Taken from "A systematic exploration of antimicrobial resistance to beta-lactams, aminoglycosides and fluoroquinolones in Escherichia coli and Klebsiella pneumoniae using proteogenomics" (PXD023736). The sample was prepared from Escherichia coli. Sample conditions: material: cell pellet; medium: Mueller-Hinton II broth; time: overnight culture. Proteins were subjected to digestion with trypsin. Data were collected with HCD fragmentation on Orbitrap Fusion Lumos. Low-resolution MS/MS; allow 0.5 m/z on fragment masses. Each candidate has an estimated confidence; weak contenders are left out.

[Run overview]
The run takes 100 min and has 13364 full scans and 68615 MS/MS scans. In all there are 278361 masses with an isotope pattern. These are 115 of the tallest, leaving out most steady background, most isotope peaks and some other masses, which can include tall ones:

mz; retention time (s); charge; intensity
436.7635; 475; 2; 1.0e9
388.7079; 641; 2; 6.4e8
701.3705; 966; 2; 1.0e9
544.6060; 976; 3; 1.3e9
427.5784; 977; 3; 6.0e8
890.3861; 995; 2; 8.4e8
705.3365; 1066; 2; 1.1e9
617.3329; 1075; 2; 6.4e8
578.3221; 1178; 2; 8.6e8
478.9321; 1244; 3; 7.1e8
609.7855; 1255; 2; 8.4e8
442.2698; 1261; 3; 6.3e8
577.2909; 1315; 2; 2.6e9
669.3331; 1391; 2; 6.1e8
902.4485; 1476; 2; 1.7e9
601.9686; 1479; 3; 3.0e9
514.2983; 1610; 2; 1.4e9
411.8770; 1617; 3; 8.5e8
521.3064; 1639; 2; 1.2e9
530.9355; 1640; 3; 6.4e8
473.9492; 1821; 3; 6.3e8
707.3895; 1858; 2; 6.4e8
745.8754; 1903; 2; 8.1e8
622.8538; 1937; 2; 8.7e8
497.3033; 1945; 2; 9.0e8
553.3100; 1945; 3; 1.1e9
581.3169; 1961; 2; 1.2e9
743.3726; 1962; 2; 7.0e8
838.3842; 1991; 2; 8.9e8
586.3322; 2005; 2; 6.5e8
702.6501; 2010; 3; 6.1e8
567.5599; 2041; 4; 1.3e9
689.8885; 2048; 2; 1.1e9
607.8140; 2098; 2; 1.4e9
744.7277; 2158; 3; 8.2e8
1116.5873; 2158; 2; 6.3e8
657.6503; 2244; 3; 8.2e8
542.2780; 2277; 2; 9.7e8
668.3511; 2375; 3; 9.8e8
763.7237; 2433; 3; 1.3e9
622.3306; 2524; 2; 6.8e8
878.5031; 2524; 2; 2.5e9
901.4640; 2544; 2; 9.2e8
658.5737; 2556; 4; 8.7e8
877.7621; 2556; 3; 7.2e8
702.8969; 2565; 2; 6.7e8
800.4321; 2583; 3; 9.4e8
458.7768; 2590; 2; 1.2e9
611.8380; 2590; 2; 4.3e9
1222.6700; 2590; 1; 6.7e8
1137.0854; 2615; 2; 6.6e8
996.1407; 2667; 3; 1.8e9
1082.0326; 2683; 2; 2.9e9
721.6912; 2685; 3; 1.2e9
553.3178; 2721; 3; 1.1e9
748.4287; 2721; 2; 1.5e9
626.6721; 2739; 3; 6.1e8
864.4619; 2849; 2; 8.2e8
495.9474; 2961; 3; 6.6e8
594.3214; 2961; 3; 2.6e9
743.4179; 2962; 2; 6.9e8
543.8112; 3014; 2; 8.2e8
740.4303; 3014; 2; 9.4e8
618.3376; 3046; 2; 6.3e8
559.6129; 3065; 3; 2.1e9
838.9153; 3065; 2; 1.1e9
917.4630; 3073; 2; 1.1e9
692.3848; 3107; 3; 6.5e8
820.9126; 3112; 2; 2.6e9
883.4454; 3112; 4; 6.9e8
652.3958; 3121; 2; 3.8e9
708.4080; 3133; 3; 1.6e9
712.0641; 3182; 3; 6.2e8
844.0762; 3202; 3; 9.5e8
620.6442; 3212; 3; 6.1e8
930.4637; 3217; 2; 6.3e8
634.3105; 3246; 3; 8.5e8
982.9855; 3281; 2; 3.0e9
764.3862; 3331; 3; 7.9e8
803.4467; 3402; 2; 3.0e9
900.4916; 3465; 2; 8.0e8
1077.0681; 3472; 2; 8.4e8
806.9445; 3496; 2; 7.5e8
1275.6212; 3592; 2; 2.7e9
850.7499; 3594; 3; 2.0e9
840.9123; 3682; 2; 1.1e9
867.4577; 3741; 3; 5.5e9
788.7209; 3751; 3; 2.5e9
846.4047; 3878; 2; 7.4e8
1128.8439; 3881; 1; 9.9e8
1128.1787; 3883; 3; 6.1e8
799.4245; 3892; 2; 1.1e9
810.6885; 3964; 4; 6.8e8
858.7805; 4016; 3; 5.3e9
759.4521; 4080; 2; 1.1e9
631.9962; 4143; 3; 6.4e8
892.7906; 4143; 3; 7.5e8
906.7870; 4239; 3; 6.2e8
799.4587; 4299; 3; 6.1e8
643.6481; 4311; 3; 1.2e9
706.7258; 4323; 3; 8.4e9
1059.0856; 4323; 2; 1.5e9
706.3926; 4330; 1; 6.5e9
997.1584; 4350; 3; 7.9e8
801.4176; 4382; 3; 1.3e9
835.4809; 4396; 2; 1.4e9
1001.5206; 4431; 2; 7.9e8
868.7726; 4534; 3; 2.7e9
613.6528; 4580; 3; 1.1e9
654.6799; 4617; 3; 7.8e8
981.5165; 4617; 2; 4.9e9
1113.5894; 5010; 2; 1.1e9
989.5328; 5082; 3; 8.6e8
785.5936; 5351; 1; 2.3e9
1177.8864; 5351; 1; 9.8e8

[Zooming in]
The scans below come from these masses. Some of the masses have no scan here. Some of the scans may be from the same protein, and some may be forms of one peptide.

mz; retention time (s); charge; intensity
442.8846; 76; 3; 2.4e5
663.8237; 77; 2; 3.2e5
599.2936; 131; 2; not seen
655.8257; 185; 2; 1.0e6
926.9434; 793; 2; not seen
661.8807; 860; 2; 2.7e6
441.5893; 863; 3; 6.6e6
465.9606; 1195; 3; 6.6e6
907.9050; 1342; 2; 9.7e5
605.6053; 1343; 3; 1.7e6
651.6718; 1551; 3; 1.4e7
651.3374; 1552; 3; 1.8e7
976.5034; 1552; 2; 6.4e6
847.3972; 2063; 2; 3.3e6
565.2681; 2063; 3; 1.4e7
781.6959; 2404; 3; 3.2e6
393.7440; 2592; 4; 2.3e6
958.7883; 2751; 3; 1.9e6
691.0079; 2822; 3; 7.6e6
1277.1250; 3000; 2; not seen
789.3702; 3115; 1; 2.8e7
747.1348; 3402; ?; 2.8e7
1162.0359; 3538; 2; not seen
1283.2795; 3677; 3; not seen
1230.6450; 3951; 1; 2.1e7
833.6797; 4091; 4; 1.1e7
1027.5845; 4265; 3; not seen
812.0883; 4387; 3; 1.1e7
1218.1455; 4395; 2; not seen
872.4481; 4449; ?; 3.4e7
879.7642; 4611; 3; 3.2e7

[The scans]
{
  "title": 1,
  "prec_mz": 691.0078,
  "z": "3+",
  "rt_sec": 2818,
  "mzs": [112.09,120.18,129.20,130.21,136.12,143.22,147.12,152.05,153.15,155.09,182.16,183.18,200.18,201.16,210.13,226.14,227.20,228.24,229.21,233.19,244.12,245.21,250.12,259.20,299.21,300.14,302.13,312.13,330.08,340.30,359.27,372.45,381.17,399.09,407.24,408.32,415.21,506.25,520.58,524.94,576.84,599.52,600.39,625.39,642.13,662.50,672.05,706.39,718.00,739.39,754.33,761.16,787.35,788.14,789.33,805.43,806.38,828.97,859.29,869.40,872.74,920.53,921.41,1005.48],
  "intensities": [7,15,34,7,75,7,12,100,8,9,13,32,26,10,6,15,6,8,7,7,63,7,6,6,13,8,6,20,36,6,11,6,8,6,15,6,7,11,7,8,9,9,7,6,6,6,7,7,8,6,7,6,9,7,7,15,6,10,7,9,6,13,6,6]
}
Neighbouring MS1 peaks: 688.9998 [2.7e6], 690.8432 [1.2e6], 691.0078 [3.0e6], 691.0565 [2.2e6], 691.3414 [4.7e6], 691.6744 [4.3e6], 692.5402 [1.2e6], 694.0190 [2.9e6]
Candidates, best first: {"QVTSMEEAFKDADIVYPK": "probable"}
Assigned peaks:
120.18 → imm(F)
129.20 → y1-H2O
136.12 → imm(Y)
147.12 → y1
200.18 → a2
210.13 → b2-H2O
226.14 → y2-H2O
228.24 → b2
244.12 → y2
312.13 → b3-NH3
407.24 → y3
506.25 → y4
524.94 → y9^2+
718.00 → b13-H2O^2+
787.35 → b7-H2O
805.43 → y7
806.38 → y7 M+1
920.53 → y8
921.41 → y8 M+1
1005.48 → b9-H2O

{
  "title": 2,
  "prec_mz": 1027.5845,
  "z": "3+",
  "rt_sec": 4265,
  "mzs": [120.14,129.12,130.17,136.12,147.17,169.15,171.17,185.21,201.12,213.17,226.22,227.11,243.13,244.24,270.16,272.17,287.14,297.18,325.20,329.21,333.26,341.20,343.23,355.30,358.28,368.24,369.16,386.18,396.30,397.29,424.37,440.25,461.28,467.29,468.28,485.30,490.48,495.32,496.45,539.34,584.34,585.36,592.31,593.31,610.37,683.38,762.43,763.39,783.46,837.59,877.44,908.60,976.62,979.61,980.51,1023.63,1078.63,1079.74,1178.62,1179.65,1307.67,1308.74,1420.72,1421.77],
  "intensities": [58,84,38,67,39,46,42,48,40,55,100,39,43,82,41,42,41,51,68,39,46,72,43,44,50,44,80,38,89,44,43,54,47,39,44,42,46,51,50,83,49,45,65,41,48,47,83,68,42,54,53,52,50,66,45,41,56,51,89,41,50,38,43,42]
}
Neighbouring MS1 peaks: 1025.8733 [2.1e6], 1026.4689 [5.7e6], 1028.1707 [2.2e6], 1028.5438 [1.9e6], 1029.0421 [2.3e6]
Candidates, best first: {"KLLATLLLNQTNPVDLSSLHQQNAVPPR": "probable"}
Assigned peaks:
272.17 → y2
355.30 → b3
369.16 → y3
468.28 → y4
539.34 → y5
1307.67 → b24^2+
1420.72 → b13 or y26^2+

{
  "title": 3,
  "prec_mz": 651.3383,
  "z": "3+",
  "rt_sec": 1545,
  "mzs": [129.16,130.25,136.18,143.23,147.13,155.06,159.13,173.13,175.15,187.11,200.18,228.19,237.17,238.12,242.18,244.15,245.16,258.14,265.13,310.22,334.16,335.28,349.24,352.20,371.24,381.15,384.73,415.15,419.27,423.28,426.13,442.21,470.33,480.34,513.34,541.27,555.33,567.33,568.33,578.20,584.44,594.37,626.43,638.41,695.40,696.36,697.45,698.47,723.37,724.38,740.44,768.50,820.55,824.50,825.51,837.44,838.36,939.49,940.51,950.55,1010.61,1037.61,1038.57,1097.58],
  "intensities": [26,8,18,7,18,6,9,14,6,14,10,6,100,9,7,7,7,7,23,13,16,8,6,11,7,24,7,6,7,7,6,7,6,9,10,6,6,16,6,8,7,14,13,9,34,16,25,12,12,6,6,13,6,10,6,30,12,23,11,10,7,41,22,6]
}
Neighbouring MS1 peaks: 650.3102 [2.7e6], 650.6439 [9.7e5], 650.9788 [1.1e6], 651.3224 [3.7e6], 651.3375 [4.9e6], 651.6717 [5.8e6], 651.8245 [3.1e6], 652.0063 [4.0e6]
Candidates, best first: {"LKELAAAASSADEGASVAYK": "confident"}
Assigned peaks:
129.16 → y1-H2O
136.18 → imm(Y)
147.13 → y1
242.18 → b2
310.22 → y2
349.24 → b7^2+
371.24 → b3
381.15 → y3
384.73 → b8^2+
470.33 → y9^2+
480.34 → y4
555.33 → b5
567.33 → y5
568.33 → y5 M+1
626.43 → b6
638.41 → y6
695.40 → y7
696.36 → y7 M+1
697.45 → b7
698.47 → b7 M+1
768.50 → b8
824.50 → y8
825.51 → y8 M+1
837.44 → b9-H2O
838.36 → b9-H2O M+1
939.49 → y9
940.51 → y9 M+1
1010.61 → y10
1097.58 → y11

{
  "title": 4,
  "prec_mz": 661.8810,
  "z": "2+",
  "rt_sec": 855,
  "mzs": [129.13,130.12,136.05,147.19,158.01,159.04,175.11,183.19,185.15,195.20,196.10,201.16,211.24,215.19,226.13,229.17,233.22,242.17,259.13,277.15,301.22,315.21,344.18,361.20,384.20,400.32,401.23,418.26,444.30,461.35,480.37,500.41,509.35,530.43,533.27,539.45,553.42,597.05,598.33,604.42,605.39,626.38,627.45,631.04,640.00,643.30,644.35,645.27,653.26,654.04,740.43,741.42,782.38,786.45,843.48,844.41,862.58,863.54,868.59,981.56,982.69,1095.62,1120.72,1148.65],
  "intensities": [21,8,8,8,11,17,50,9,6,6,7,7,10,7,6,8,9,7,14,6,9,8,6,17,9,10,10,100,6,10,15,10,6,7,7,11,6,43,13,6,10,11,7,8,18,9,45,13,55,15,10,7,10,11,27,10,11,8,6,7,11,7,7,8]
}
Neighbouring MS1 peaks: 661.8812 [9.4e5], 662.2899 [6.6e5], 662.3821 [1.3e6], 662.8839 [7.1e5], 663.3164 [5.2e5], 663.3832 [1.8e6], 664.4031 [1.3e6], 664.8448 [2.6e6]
Candidates, best first: {"LPLRGPVENTAR": "confident"}
Assigned peaks:
175.11 → y1
183.19 → a2
211.24 → b2
229.17 → y2-NH3
444.30 → y4-NH3
461.35 → y4
480.37 → b4
500.41 → y9^2+
509.35 → a5
539.45 → b10^2+
605.39 → y11^2+
653.26 → prec-H2O^2+
786.45 → y7
843.48 → y8
844.41 → y8 M+1
862.58 → b8
863.54 → b8 M+1
981.56 → y9-H2O
1095.62 → y10-NH3
1120.72 → a11
1148.65 → b11

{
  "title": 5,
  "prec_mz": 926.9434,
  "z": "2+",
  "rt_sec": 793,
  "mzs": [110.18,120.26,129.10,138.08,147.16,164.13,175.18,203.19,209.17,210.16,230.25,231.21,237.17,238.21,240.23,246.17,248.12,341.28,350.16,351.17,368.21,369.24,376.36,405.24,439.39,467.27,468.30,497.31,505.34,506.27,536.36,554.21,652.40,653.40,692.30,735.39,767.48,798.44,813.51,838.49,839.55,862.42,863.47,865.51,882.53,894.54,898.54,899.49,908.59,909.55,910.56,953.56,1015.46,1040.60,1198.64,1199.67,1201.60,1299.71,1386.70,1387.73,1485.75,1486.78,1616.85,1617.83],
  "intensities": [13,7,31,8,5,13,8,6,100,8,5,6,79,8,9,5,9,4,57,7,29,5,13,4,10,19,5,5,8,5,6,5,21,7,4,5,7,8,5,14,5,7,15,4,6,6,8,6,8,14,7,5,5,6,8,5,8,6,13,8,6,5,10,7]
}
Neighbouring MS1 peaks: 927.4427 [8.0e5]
Candidates, best first: {"HVMVSTGTSDADFEKTK": "confident"}
Assigned peaks:
120.26 → imm(F)
129.10 → y1-H2O
147.16 → y1
209.17 → a2
230.25 → y2-H2O
231.21 → y2-NH3
237.17 → b2
248.12 → y2
350.16 → b3-H2O
368.21 → b3
369.24 → b3 M+1
376.36 → y3
439.39 → a4
467.27 → b4
468.30 → b4 M+1
505.34 → y4
536.36 → b5-H2O
554.21 → b5
652.40 → y5
653.40 → y5 M+1
767.48 → y6
813.51 → b8
838.49 → y7
839.55 → y7 M+1
882.53 → b9-H2O
953.56 → y8
1015.46 → b10
1040.60 → y9
1198.64 → y11
1199.67 → y11 M+1
1201.60 → b12
1299.71 → y12
1386.70 → y13
1387.73 → y13 M+1
1485.75 → y14
1486.78 → y14 M+1
1616.85 → y15
1617.83 → y15 M+1

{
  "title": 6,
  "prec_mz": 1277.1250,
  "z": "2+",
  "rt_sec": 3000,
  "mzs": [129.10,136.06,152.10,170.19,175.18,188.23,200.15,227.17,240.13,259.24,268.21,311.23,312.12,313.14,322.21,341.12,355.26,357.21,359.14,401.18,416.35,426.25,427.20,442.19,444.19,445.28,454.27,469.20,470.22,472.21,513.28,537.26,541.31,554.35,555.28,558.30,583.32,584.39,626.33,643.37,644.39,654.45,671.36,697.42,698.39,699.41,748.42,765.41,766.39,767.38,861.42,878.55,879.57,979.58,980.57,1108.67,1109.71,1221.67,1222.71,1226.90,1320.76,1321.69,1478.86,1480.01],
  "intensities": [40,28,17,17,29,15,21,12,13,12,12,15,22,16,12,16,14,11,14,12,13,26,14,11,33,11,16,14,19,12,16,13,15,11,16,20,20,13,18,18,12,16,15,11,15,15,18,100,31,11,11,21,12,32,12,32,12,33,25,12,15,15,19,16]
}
Candidates, best first: {"AKEDNIEM(ox)QGTVLETLPNTMFR": "confident"}
Assigned peaks:
175.18 → y1
200.15 → b2
311.23 → b3-H2O
312.12 → b3-NH3
322.21 → y2
416.35 → a4
426.25 → b4-H2O
444.19 → b4
445.28 → b4 M+1
537.26 → y4-NH3
541.31 → b5-NH3
554.35 → y4
558.30 → b5
643.37 → a6
654.45 → b6-NH3
671.36 → b6
748.42 → y6-NH3
765.41 → y6
766.39 → y6 M+1
878.55 → y7
879.57 → y7 M+1
979.58 → y8
980.57 → y8 M+1
1108.67 → y9
1109.71 → y9 M+1
1221.67 → y10
1222.71 → y10 M+1
1320.76 → y11
1321.69 → y11 M+1
1478.86 → y13
1480.01 → y13 M+1

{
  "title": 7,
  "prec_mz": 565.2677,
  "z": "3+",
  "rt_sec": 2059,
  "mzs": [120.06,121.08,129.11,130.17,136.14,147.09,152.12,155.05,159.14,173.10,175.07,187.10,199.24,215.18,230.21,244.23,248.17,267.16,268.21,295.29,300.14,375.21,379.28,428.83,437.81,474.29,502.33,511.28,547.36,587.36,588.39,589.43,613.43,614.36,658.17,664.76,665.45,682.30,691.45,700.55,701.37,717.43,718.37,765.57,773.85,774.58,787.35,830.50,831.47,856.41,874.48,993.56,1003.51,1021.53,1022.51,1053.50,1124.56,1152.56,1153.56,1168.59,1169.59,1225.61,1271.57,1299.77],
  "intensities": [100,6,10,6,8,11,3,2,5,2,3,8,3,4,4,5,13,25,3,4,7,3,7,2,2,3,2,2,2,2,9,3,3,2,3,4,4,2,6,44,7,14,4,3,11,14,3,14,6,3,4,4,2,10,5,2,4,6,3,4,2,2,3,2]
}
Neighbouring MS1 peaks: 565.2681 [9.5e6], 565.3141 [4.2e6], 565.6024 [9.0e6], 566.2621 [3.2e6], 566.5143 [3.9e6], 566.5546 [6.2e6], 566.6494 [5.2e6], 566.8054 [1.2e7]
Candidates, best first: {"FFATREEAESFMTK": "confident"}
Assigned peaks:
120.06 → imm(F)
129.11 → y1-H2O
147.09 → y1
230.21 → y2-H2O
248.17 → y2
267.16 → a2
295.29 → b2
379.28 → y3
613.43 → y5
664.76 → y11^2+
700.55 → y12^2+
773.85 → y13^2+
774.58 → b13^2+
1168.59 → b10
1169.59 → b10 M+1

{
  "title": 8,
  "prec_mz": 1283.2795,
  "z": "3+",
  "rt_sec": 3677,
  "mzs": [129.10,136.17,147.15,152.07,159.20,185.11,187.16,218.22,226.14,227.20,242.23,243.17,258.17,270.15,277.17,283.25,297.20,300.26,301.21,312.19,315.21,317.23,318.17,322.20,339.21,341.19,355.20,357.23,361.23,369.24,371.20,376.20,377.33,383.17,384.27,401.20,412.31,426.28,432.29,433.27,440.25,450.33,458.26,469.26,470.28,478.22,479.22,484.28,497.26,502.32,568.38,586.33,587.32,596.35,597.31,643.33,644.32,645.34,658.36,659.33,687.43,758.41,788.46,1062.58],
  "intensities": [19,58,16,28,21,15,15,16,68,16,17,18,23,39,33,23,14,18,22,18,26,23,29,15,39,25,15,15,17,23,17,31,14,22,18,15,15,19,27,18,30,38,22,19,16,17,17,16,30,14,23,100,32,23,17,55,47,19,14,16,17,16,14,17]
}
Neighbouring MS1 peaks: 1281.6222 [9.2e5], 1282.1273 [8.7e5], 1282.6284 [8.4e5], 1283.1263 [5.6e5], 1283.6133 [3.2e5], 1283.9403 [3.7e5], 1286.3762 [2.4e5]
Candidates, best first: {"TGVGYPQLSAVIEC(cam)ADAAHGLGGM(ox)IVSDGGC(cam)TTPGDVAK": "possible", "TGVGYPQLSAVIEC(cam)ADAAHGLGGMIISDGGC(cam)TTPGDVAK picked at isotope +2": "possible"}
Another sequence also explains some of the peaks.
Assigned peaks for the leading candidate:
129.10 → y1-H2O
136.17 → imm(Y)
147.15 → y1
159.20 → b2 or y3^2+
218.22 → y2
258.17 → b3
297.20 → b4-H2O
300.26 → y3-NH3
315.21 → b4
317.23 → y3
432.29 → y4
478.22 → b5
568.38 → y6-H2O
586.33 → y6
587.32 → y6 M+1
687.43 → y7
788.46 → y8
1062.58 → y11

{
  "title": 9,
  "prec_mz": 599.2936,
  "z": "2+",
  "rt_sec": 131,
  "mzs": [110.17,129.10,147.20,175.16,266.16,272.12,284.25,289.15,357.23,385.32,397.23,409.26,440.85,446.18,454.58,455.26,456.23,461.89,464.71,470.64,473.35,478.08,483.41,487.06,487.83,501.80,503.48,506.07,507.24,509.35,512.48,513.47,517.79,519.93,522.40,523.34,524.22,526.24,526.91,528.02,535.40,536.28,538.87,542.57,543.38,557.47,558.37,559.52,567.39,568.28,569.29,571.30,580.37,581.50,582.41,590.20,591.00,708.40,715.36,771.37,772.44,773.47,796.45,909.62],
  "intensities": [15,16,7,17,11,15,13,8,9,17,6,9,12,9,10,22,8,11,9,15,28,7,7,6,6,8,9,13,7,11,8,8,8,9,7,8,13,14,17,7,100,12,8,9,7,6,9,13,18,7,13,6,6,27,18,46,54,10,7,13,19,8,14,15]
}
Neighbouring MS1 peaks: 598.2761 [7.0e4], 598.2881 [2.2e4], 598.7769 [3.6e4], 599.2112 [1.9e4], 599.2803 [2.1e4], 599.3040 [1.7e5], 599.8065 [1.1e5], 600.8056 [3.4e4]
Candidates, best first: {"QC(cam)LAQNAQHK": "confident"}
Assigned peaks:
110.17 → imm(H)
129.10 → y1-H2O
147.20 → y1
266.16 → y2-H2O
272.12 → b2-NH3
284.25 → y2
289.15 → b2
385.32 → b3-NH3
455.26 → b4-H2O
473.35 → b4
483.41 → y4
535.40 → y9^2+
580.37 → y5-NH3
590.20 → prec-H2O^2+
708.40 → y6-NH3
715.36 → b6
796.45 → y7
909.62 → y8

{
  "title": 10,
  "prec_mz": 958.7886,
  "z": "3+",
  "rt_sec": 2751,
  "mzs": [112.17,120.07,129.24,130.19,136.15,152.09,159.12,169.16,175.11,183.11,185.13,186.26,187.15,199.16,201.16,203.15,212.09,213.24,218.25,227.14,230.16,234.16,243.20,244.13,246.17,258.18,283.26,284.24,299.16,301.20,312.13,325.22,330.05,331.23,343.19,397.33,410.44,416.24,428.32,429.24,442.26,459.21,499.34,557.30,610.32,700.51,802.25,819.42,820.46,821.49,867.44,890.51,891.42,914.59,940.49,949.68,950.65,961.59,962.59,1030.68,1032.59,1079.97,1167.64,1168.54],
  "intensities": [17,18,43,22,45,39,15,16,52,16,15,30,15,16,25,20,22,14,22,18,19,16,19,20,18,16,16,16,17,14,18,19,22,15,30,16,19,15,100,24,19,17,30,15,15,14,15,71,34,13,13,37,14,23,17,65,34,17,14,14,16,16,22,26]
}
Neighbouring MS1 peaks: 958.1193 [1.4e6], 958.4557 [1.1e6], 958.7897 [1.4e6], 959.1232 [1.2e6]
Candidates, best first: no confident match

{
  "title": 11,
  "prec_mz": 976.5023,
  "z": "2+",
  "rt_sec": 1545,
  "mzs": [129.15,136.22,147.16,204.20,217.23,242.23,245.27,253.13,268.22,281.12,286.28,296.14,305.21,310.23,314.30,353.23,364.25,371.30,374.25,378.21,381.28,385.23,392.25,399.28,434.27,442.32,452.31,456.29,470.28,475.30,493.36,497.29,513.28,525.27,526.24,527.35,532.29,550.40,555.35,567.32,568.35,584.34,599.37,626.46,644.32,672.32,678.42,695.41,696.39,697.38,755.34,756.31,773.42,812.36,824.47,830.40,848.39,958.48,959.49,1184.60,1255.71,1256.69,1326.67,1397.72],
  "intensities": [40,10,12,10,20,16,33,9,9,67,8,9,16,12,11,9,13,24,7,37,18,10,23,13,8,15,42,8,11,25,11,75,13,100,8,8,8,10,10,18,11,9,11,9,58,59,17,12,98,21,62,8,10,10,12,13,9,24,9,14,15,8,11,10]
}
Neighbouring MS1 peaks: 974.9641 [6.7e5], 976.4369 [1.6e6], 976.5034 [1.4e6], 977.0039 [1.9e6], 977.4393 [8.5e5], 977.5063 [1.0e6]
The same neutral mass as scan 3, at another charge and at about the same time. The peaks in common include that scan's b5, b6, y1, y2, y3, y5, y7 and y8.
Candidates, best first: {"LKELAAAASSADEGASVAYK": "confident"}
Assigned peaks:
129.15 → y1-H2O
136.22 → imm(Y)
147.16 → y1
242.23 → b2
310.23 → y2
353.23 → b3-H2O
364.25 → y3-NH3
371.30 → b3
381.28 → y3
456.29 → a4
550.40 → y5-NH3
555.35 → b5
567.32 → y5
626.46 → b6
678.42 → y7-NH3
695.41 → y7
824.47 → y8
1184.60 → y12
1255.71 → y13
1256.69 → y13 M+1
1326.67 → y14
1397.72 → y15

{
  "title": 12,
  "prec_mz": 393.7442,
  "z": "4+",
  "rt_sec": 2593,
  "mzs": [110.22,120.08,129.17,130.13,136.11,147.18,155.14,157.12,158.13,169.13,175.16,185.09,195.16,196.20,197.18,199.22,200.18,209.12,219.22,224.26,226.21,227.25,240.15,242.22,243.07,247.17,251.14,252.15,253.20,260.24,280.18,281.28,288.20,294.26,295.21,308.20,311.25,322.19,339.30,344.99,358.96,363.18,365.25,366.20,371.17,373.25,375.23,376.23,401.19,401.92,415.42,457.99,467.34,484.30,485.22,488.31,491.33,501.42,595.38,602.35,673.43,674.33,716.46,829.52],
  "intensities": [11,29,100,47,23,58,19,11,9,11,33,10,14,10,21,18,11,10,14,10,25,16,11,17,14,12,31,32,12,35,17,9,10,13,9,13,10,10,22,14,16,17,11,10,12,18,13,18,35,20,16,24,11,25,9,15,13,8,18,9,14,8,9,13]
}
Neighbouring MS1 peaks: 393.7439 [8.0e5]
Candidates, best first: {"KYAKPGALLEQLLK": "confident"}
Assigned peaks:
129.17 → y1-H2O
136.11 → imm(Y)
147.18 → y1
251.14 → y4^2+
260.24 → y2
358.96 → b7^2+
363.18 → b3
373.25 → y3
415.42 → b8^2+
491.33 → b4
501.42 → y4
716.46 → b7
829.52 → b8

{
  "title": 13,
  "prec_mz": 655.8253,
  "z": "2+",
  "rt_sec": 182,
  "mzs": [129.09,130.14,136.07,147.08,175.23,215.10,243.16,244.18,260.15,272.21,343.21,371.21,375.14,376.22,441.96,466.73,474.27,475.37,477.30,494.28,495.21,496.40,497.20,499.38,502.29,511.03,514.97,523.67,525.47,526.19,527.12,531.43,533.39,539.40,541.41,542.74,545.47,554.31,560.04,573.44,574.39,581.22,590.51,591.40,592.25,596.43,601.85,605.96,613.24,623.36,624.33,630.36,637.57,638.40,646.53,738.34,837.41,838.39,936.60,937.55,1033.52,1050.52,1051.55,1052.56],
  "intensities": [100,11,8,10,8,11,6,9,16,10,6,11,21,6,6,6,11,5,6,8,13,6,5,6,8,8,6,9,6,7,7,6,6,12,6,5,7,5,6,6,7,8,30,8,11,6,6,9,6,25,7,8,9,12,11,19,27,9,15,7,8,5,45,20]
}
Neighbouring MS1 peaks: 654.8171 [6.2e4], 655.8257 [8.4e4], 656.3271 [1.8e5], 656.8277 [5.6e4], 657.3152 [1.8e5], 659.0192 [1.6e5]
Candidates, best first: {"MKDVVDKC(cam)STK": "confident"}
Assigned peaks:
129.09 → y1-H2O
147.08 → y1
243.16 → b2-NH3
260.15 → b2
375.14 → b3
376.22 → b3 M+1
474.27 → b4
477.30 → y4-H2O
495.21 → y4
496.40 → y4 M+1
573.44 → b5
590.51 → y10^2+
623.36 → y5
624.33 → y5 M+1
738.34 → y6
837.41 → y7
838.39 → y7 M+1
936.60 → y8
937.55 → y8 M+1
1033.52 → y9-H2O
1051.55 → y9
1052.56 → y9 M+1

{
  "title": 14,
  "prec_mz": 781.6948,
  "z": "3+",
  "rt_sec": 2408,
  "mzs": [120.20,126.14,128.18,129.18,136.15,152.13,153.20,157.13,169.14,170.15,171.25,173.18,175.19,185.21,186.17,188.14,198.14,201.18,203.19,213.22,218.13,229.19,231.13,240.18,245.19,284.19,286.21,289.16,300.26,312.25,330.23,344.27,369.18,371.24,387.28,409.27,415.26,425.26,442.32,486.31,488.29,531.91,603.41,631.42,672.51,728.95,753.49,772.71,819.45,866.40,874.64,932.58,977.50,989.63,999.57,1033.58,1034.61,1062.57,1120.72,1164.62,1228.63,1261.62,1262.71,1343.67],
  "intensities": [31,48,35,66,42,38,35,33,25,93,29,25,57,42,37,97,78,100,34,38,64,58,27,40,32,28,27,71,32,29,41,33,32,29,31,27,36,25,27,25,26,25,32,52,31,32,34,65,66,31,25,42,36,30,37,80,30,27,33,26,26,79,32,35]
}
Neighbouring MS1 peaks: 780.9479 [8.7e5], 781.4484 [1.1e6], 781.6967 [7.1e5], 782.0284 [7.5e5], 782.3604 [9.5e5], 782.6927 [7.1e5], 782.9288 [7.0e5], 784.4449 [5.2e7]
Candidates, best first: {"GC(cam)AIDIGTVIDNDNC(cam)TSKFSR": "probable"}
Assigned peaks:
120.20 → imm(F)
157.13 → y1-H2O
175.19 → y1
218.13 → b2
289.16 → b3
409.27 → y3
486.31 → y12^3+
672.51 → y11^2+
728.95 → y12^2+
999.57 → y8
1228.63 → y10
1343.67 → y11

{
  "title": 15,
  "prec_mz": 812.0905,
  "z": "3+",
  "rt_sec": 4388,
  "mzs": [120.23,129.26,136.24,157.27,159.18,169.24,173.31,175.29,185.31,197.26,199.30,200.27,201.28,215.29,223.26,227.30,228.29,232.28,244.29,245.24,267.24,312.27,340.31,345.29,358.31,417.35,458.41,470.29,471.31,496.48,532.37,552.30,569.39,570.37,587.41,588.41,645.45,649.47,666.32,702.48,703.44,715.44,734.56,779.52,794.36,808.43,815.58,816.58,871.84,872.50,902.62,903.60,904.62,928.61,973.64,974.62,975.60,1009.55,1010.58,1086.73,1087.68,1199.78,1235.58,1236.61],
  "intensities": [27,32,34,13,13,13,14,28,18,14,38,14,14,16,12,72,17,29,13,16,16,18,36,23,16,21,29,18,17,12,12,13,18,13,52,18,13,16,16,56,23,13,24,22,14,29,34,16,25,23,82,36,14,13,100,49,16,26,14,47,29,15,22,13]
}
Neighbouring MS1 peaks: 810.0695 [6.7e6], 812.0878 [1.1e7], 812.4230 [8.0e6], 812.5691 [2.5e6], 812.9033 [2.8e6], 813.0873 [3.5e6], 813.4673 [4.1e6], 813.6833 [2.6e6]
Candidates, best first: {"MYKENITEPEILASLDELIGR": "confident"}
Assigned peaks:
136.24 → imm(Y)
173.31 → y3^2+
175.29 → y1
232.28 → y2
267.24 → a2
345.29 → y3
458.41 → y4
552.30 → b4
569.39 → y5-H2O
587.41 → y5
588.41 → y5 M+1
666.32 → b5
702.48 → y6
703.44 → y6 M+1
779.52 → b6
815.58 → y7
816.58 → y7 M+1
902.62 → y8
903.60 → y8 M+1
973.64 → y9
974.62 → y9 M+1
1009.55 → b8
1010.58 → b8 M+1
1086.73 → y10
1087.68 → y10 M+1
1199.78 → y11
1235.58 → b10
1236.61 → b10 M+1

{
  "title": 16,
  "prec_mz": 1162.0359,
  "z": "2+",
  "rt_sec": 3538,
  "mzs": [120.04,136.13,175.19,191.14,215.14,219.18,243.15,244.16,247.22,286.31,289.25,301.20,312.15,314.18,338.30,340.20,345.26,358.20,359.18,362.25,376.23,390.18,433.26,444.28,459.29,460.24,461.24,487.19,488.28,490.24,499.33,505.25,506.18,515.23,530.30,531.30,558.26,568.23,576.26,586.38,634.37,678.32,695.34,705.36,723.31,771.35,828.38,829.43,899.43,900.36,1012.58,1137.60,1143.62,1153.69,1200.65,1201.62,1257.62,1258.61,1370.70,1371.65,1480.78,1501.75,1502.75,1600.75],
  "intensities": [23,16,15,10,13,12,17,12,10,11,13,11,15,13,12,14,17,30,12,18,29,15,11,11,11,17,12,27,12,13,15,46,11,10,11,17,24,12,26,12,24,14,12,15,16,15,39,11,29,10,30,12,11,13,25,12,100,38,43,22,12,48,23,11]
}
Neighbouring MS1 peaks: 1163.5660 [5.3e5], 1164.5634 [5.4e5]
Candidates, best first: {"AFGGGADFVMLGGMLAGHEESGGR": "confident"}
Assigned peaks:
120.04 → imm(F)
175.19 → y1
191.14 → a2
215.14 → y2-NH3
219.18 → b2
289.25 → y3
358.20 → y4-H2O
362.25 → a5
376.23 → y4
390.18 → b5
433.26 → a6
461.24 → b6
487.19 → y5-H2O
505.25 → y5
506.18 → y5 M+1
558.26 → b7-H2O
576.26 → b7
634.37 → y6
695.34 → a8
705.36 → b8-H2O
723.31 → b8
771.35 → y7
828.38 → y8
829.43 → y8 M+1
899.43 → y9
900.36 → y9 M+1
1012.58 → y10
1143.62 → y11
1200.65 → y12
1201.62 → y12 M+1
1257.62 → y13
1258.61 → y13 M+1
1370.70 → y14
1371.65 → y14 M+1
1501.75 → y15
1502.75 → y15 M+1
1600.75 → y16

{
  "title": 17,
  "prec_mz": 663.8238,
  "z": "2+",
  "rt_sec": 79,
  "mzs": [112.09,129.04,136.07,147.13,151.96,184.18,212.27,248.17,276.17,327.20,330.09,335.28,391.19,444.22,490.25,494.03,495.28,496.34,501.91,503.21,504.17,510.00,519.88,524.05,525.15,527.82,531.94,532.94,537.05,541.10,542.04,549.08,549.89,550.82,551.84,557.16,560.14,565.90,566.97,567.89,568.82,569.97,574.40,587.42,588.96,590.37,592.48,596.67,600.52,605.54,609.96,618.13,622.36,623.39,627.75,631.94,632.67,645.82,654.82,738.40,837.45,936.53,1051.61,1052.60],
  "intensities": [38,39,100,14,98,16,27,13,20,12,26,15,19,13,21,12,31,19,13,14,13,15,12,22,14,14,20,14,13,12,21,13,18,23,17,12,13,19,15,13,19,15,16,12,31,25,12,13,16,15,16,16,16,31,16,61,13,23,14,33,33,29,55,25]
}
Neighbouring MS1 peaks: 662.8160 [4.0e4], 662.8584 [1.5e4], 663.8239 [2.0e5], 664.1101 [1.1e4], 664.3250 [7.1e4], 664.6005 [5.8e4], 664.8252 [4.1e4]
Against scan 13, the neutral mass is about 16.00 Da heavier. The peaks in common include that scan's y1, y4, y5, y6, y7, y8, y9 and y10^2+. Moved by the same mass: that scan's b2 to 276.17, b3 to 391.19, b4 to 490.25.
Candidates, best first: {"M(ox)KDVVDKC(cam)STK": "confident"}
Assigned peaks:
129.04 → y1-H2O
147.13 → y1
248.17 → y2 or a2
276.17 → b2
335.28 → y3
391.19 → b3
490.25 → b4
495.28 → y4
590.37 → y10^2+
623.39 → y5
654.82 → prec-H2O^2+
738.40 → y6
837.45 → y7
936.53 → y8
1051.61 → y9
1052.60 → y9 M+1

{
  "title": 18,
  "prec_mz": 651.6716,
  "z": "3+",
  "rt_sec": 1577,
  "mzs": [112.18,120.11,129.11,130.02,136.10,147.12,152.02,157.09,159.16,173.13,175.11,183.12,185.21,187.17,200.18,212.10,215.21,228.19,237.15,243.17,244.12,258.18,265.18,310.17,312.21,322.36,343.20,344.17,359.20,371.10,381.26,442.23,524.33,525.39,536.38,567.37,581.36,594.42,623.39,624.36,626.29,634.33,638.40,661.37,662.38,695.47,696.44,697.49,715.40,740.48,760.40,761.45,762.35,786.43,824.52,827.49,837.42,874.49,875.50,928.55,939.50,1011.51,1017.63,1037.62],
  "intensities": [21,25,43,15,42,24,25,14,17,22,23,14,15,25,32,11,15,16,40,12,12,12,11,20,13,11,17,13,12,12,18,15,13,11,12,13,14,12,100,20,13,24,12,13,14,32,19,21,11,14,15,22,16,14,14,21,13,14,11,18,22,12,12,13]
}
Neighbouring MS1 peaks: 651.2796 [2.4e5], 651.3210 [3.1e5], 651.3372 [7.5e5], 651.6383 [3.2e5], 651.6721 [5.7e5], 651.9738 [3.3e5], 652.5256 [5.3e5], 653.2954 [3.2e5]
Candidates, best first: unassigned

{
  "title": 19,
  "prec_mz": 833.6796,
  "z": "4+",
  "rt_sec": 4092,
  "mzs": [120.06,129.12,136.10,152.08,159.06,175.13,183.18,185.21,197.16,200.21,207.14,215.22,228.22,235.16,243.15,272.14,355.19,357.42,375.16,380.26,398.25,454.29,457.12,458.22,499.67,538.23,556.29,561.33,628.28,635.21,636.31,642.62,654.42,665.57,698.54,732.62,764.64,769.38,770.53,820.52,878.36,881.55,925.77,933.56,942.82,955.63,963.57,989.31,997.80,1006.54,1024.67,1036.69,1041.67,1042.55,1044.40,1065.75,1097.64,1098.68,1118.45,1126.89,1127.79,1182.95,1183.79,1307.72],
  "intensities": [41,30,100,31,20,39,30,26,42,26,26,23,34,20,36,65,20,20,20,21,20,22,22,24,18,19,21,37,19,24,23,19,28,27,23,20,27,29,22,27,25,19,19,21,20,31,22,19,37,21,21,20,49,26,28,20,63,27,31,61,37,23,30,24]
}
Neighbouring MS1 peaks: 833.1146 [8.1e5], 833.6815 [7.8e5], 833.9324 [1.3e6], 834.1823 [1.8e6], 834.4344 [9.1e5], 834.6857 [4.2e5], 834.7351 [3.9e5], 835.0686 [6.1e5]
Candidates, best first: {"FSYASALNLLGLAQQDLDEGKSQIAHGETVR": "confident"}
Assigned peaks:
120.06 → imm(F)
136.10 → imm(Y)
175.13 → y1
207.14 → a2
235.16 → b2
375.16 → y3
380.26 → b3-H2O
398.25 → b3
538.23 → b5-H2O
556.29 → b5
561.33 → y5
698.54 → y6
732.62 → y20^3+
769.38 → y7
820.52 → y15^2+
878.36 → y16^2+
955.63 → y27^3+
1041.67 → y19^2+
1097.64 → y10
1098.68 → y10 M+1
1118.45 → b21^2+
1126.89 → y21^2+
1182.95 → y22^2+

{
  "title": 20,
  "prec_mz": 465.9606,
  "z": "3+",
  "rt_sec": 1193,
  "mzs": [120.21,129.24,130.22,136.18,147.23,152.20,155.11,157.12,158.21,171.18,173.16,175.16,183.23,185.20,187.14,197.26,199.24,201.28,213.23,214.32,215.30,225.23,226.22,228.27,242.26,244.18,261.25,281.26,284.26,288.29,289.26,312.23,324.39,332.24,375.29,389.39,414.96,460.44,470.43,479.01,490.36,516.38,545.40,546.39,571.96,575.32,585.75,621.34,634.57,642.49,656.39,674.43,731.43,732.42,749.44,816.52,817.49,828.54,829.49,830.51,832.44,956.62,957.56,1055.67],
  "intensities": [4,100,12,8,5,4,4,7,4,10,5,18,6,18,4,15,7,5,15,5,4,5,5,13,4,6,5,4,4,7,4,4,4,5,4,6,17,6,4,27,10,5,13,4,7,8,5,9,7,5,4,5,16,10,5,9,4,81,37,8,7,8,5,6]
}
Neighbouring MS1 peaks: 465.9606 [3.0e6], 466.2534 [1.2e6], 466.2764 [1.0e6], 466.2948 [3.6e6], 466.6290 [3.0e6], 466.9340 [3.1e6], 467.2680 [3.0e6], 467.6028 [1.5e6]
Candidates, best first: {"QVLDVAAVLKALR": "probable"}
Assigned peaks:
171.18 → b3^2+ or y3-H2O^2+
175.16 → y1
228.27 → b2
288.29 → y2
634.57 → y12^2+
1055.67 → y10

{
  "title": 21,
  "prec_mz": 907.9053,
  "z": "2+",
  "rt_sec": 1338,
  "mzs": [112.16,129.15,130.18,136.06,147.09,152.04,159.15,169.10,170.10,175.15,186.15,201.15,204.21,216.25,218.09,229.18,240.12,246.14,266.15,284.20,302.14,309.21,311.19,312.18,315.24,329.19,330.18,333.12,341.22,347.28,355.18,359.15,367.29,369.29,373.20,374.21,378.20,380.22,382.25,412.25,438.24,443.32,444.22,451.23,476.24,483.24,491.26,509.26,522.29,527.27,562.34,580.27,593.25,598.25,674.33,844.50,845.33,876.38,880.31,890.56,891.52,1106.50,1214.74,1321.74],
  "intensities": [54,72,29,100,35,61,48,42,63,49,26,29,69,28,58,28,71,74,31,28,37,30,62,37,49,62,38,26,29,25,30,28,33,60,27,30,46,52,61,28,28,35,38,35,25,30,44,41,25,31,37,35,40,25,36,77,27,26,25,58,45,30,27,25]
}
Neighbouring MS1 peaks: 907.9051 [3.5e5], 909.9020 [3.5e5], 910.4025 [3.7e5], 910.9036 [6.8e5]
Candidates, best first: {"NMTFSKDDWQTQEGK": "confident"}
Assigned peaks:
129.15 → y1-H2O
147.09 → y1
159.15 → imm(W)
186.15 → y2-H2O
204.21 → y2
218.09 → a2
229.18 → b2-NH3
246.14 → b2
329.19 → b3-H2O
333.12 → y3
347.28 → b3
476.24 → b4-H2O
562.34 → y5
876.38 → y7
1106.50 → y9
1321.74 → y11

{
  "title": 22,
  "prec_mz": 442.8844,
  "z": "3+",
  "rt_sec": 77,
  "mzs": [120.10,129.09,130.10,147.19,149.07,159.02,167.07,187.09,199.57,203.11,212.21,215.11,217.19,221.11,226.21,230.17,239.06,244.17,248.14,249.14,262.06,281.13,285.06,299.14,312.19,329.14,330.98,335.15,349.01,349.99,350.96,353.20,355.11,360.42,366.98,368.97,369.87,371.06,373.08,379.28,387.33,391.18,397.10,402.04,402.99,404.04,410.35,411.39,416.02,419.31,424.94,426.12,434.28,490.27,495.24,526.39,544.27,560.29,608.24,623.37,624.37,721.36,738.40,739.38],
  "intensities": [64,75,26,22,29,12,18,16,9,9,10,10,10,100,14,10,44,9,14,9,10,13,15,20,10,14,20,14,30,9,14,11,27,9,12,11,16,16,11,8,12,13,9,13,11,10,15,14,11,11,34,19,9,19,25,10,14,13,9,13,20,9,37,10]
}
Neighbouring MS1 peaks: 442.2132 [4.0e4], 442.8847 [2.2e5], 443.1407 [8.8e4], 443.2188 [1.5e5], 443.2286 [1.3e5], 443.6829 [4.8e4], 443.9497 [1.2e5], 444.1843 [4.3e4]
Same neutral mass as scan 17, in a different charge state and at about the same time. Recurring here: scan 17's b3, b4, y1, y3, y4, y5 and y6.
Candidates, best first: {"M(ox)KDVVDKC(cam)STK": "confident"}
Assigned peaks:
120.10 → a1
129.09 → y1-H2O
147.19 → y1
248.14 → y2 or a2
312.19 → y5^2+
335.15 → y3
369.87 → y6^2+
391.18 → b3
419.31 → y7^2+
490.27 → b4
495.24 → y4
526.39 → y9^2+
623.37 → y5
738.40 → y6
739.38 → y6 M+1

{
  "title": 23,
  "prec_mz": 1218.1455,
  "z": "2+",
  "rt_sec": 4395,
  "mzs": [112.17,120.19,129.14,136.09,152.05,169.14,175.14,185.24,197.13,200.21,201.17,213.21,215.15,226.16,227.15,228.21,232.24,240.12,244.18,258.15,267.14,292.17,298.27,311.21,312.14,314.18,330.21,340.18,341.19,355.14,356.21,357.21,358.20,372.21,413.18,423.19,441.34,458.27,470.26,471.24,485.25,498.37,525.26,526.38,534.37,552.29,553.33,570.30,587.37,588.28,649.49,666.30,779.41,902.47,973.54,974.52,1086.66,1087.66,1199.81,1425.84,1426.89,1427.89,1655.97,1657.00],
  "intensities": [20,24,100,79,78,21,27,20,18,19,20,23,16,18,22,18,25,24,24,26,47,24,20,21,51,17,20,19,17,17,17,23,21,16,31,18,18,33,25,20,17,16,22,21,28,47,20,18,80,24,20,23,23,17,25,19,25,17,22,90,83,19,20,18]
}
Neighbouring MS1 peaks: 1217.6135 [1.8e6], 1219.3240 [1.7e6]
Candidates, best first: {"MYKENITEPEILASLDELIGR picked at isotope +1": "probable"}
Assigned peaks:
136.09 → imm(Y)
175.14 → y1
215.15 → y2-NH3
232.24 → y2
267.14 → a2
423.19 → b3
441.34 → y4-NH3
458.27 → y4
552.29 → b4
553.33 → b4 M+1
570.30 → y5-NH3
587.37 → y5
588.28 → y5 M+1
666.30 → b5
779.41 → b6
902.47 → y8
973.54 → y9
974.52 → y9 M+1
1086.66 → y10
1087.66 → y10 M+1
1199.81 → y11
1425.84 → y13
1426.89 → y13 M+1
1655.97 → y15
1657.00 → y15 M+1

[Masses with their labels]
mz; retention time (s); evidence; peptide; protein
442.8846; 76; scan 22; M(ox)KDVVDKC(cam)STK; yiiS
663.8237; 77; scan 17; M(ox)KDVVDKC(cam)STK; yiiS
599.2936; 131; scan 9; QC(cam)LAQNAQHK; ygeW
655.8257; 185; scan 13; MKDVVDKC(cam)STK; yiiS
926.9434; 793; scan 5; HVMVSTGTSDADFEKTK; guaC
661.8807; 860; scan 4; LPLRGPVENTAR; guaC
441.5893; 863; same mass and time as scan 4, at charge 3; LPLRGPVENTAR; guaC
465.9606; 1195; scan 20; QVLDVAAVLKALR; a variant or close relative of ygeW
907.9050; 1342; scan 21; NMTFSKDDWQTQEGK; yicH
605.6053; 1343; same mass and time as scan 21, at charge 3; NMTFSKDDWQTQEGK; yicH
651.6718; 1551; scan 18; unlabelled; -
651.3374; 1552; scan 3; LKELAAAASSADEGASVAYK; yiiS
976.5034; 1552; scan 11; LKELAAAASSADEGASVAYK; yiiS
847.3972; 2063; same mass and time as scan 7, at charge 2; FFATREEAESFMTK; yiiS
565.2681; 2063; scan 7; FFATREEAESFMTK; yiiS
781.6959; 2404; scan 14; GC(cam)AIDIGTVIDNDNC(cam)TSKFSR; yiiS
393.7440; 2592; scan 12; KYAKPGALLEQLLK; ygeW
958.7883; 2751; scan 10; unlabelled; -
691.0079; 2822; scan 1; QVTSMEEAFKDADIVYPK; ygeW
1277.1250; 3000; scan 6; AKEDNIEM(ox)QGTVLETLPNTMFR; infA
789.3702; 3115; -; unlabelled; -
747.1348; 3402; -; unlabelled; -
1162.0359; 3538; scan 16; AFGGGADFVMLGGMLAGHEESGGR; guaC
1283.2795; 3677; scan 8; TGVGYPQLSAVIEC(cam)ADAAHGLGGM(ox)IVSDGGC(cam)TTPGDVAK (only a guess); a variant or close relative of guaC, if the peptide is right
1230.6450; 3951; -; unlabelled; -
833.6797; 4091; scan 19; FSYASALNLLGLAQQDLDEGKSQIAHGETVR; ygeW
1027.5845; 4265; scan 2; KLLATLLLNQTNPVDLSSLHQQNAVPPR; gppA
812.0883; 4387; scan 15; MYKENITEPEILASLDELIGR; cysI
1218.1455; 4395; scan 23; MYKENITEPEILASLDELIGR picked at isotope +1; cysI
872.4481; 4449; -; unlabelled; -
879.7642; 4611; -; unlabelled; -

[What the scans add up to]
- Scans 1, 9, 12, 19 and 20: 5 peptides of Putative carbamoyltransferase YgeW (ygeW, Q8X6C0) or of its close relatives.
- Scans 3, 7, 11, 13, 14, 17 and 22: 4 peptides of DUF406 domain-containing protein (yiiS, A0A9Q6ZAS1). These scans cover residues 1-66 of its 99 residues.
- Scans 4, 5 and 16: 3 peptides of GMP reductase (guaC, Q8X984). These scans cover residues 98-114, 231-254 and 295-306 of its 347 residues. Scan 8 may belong here too.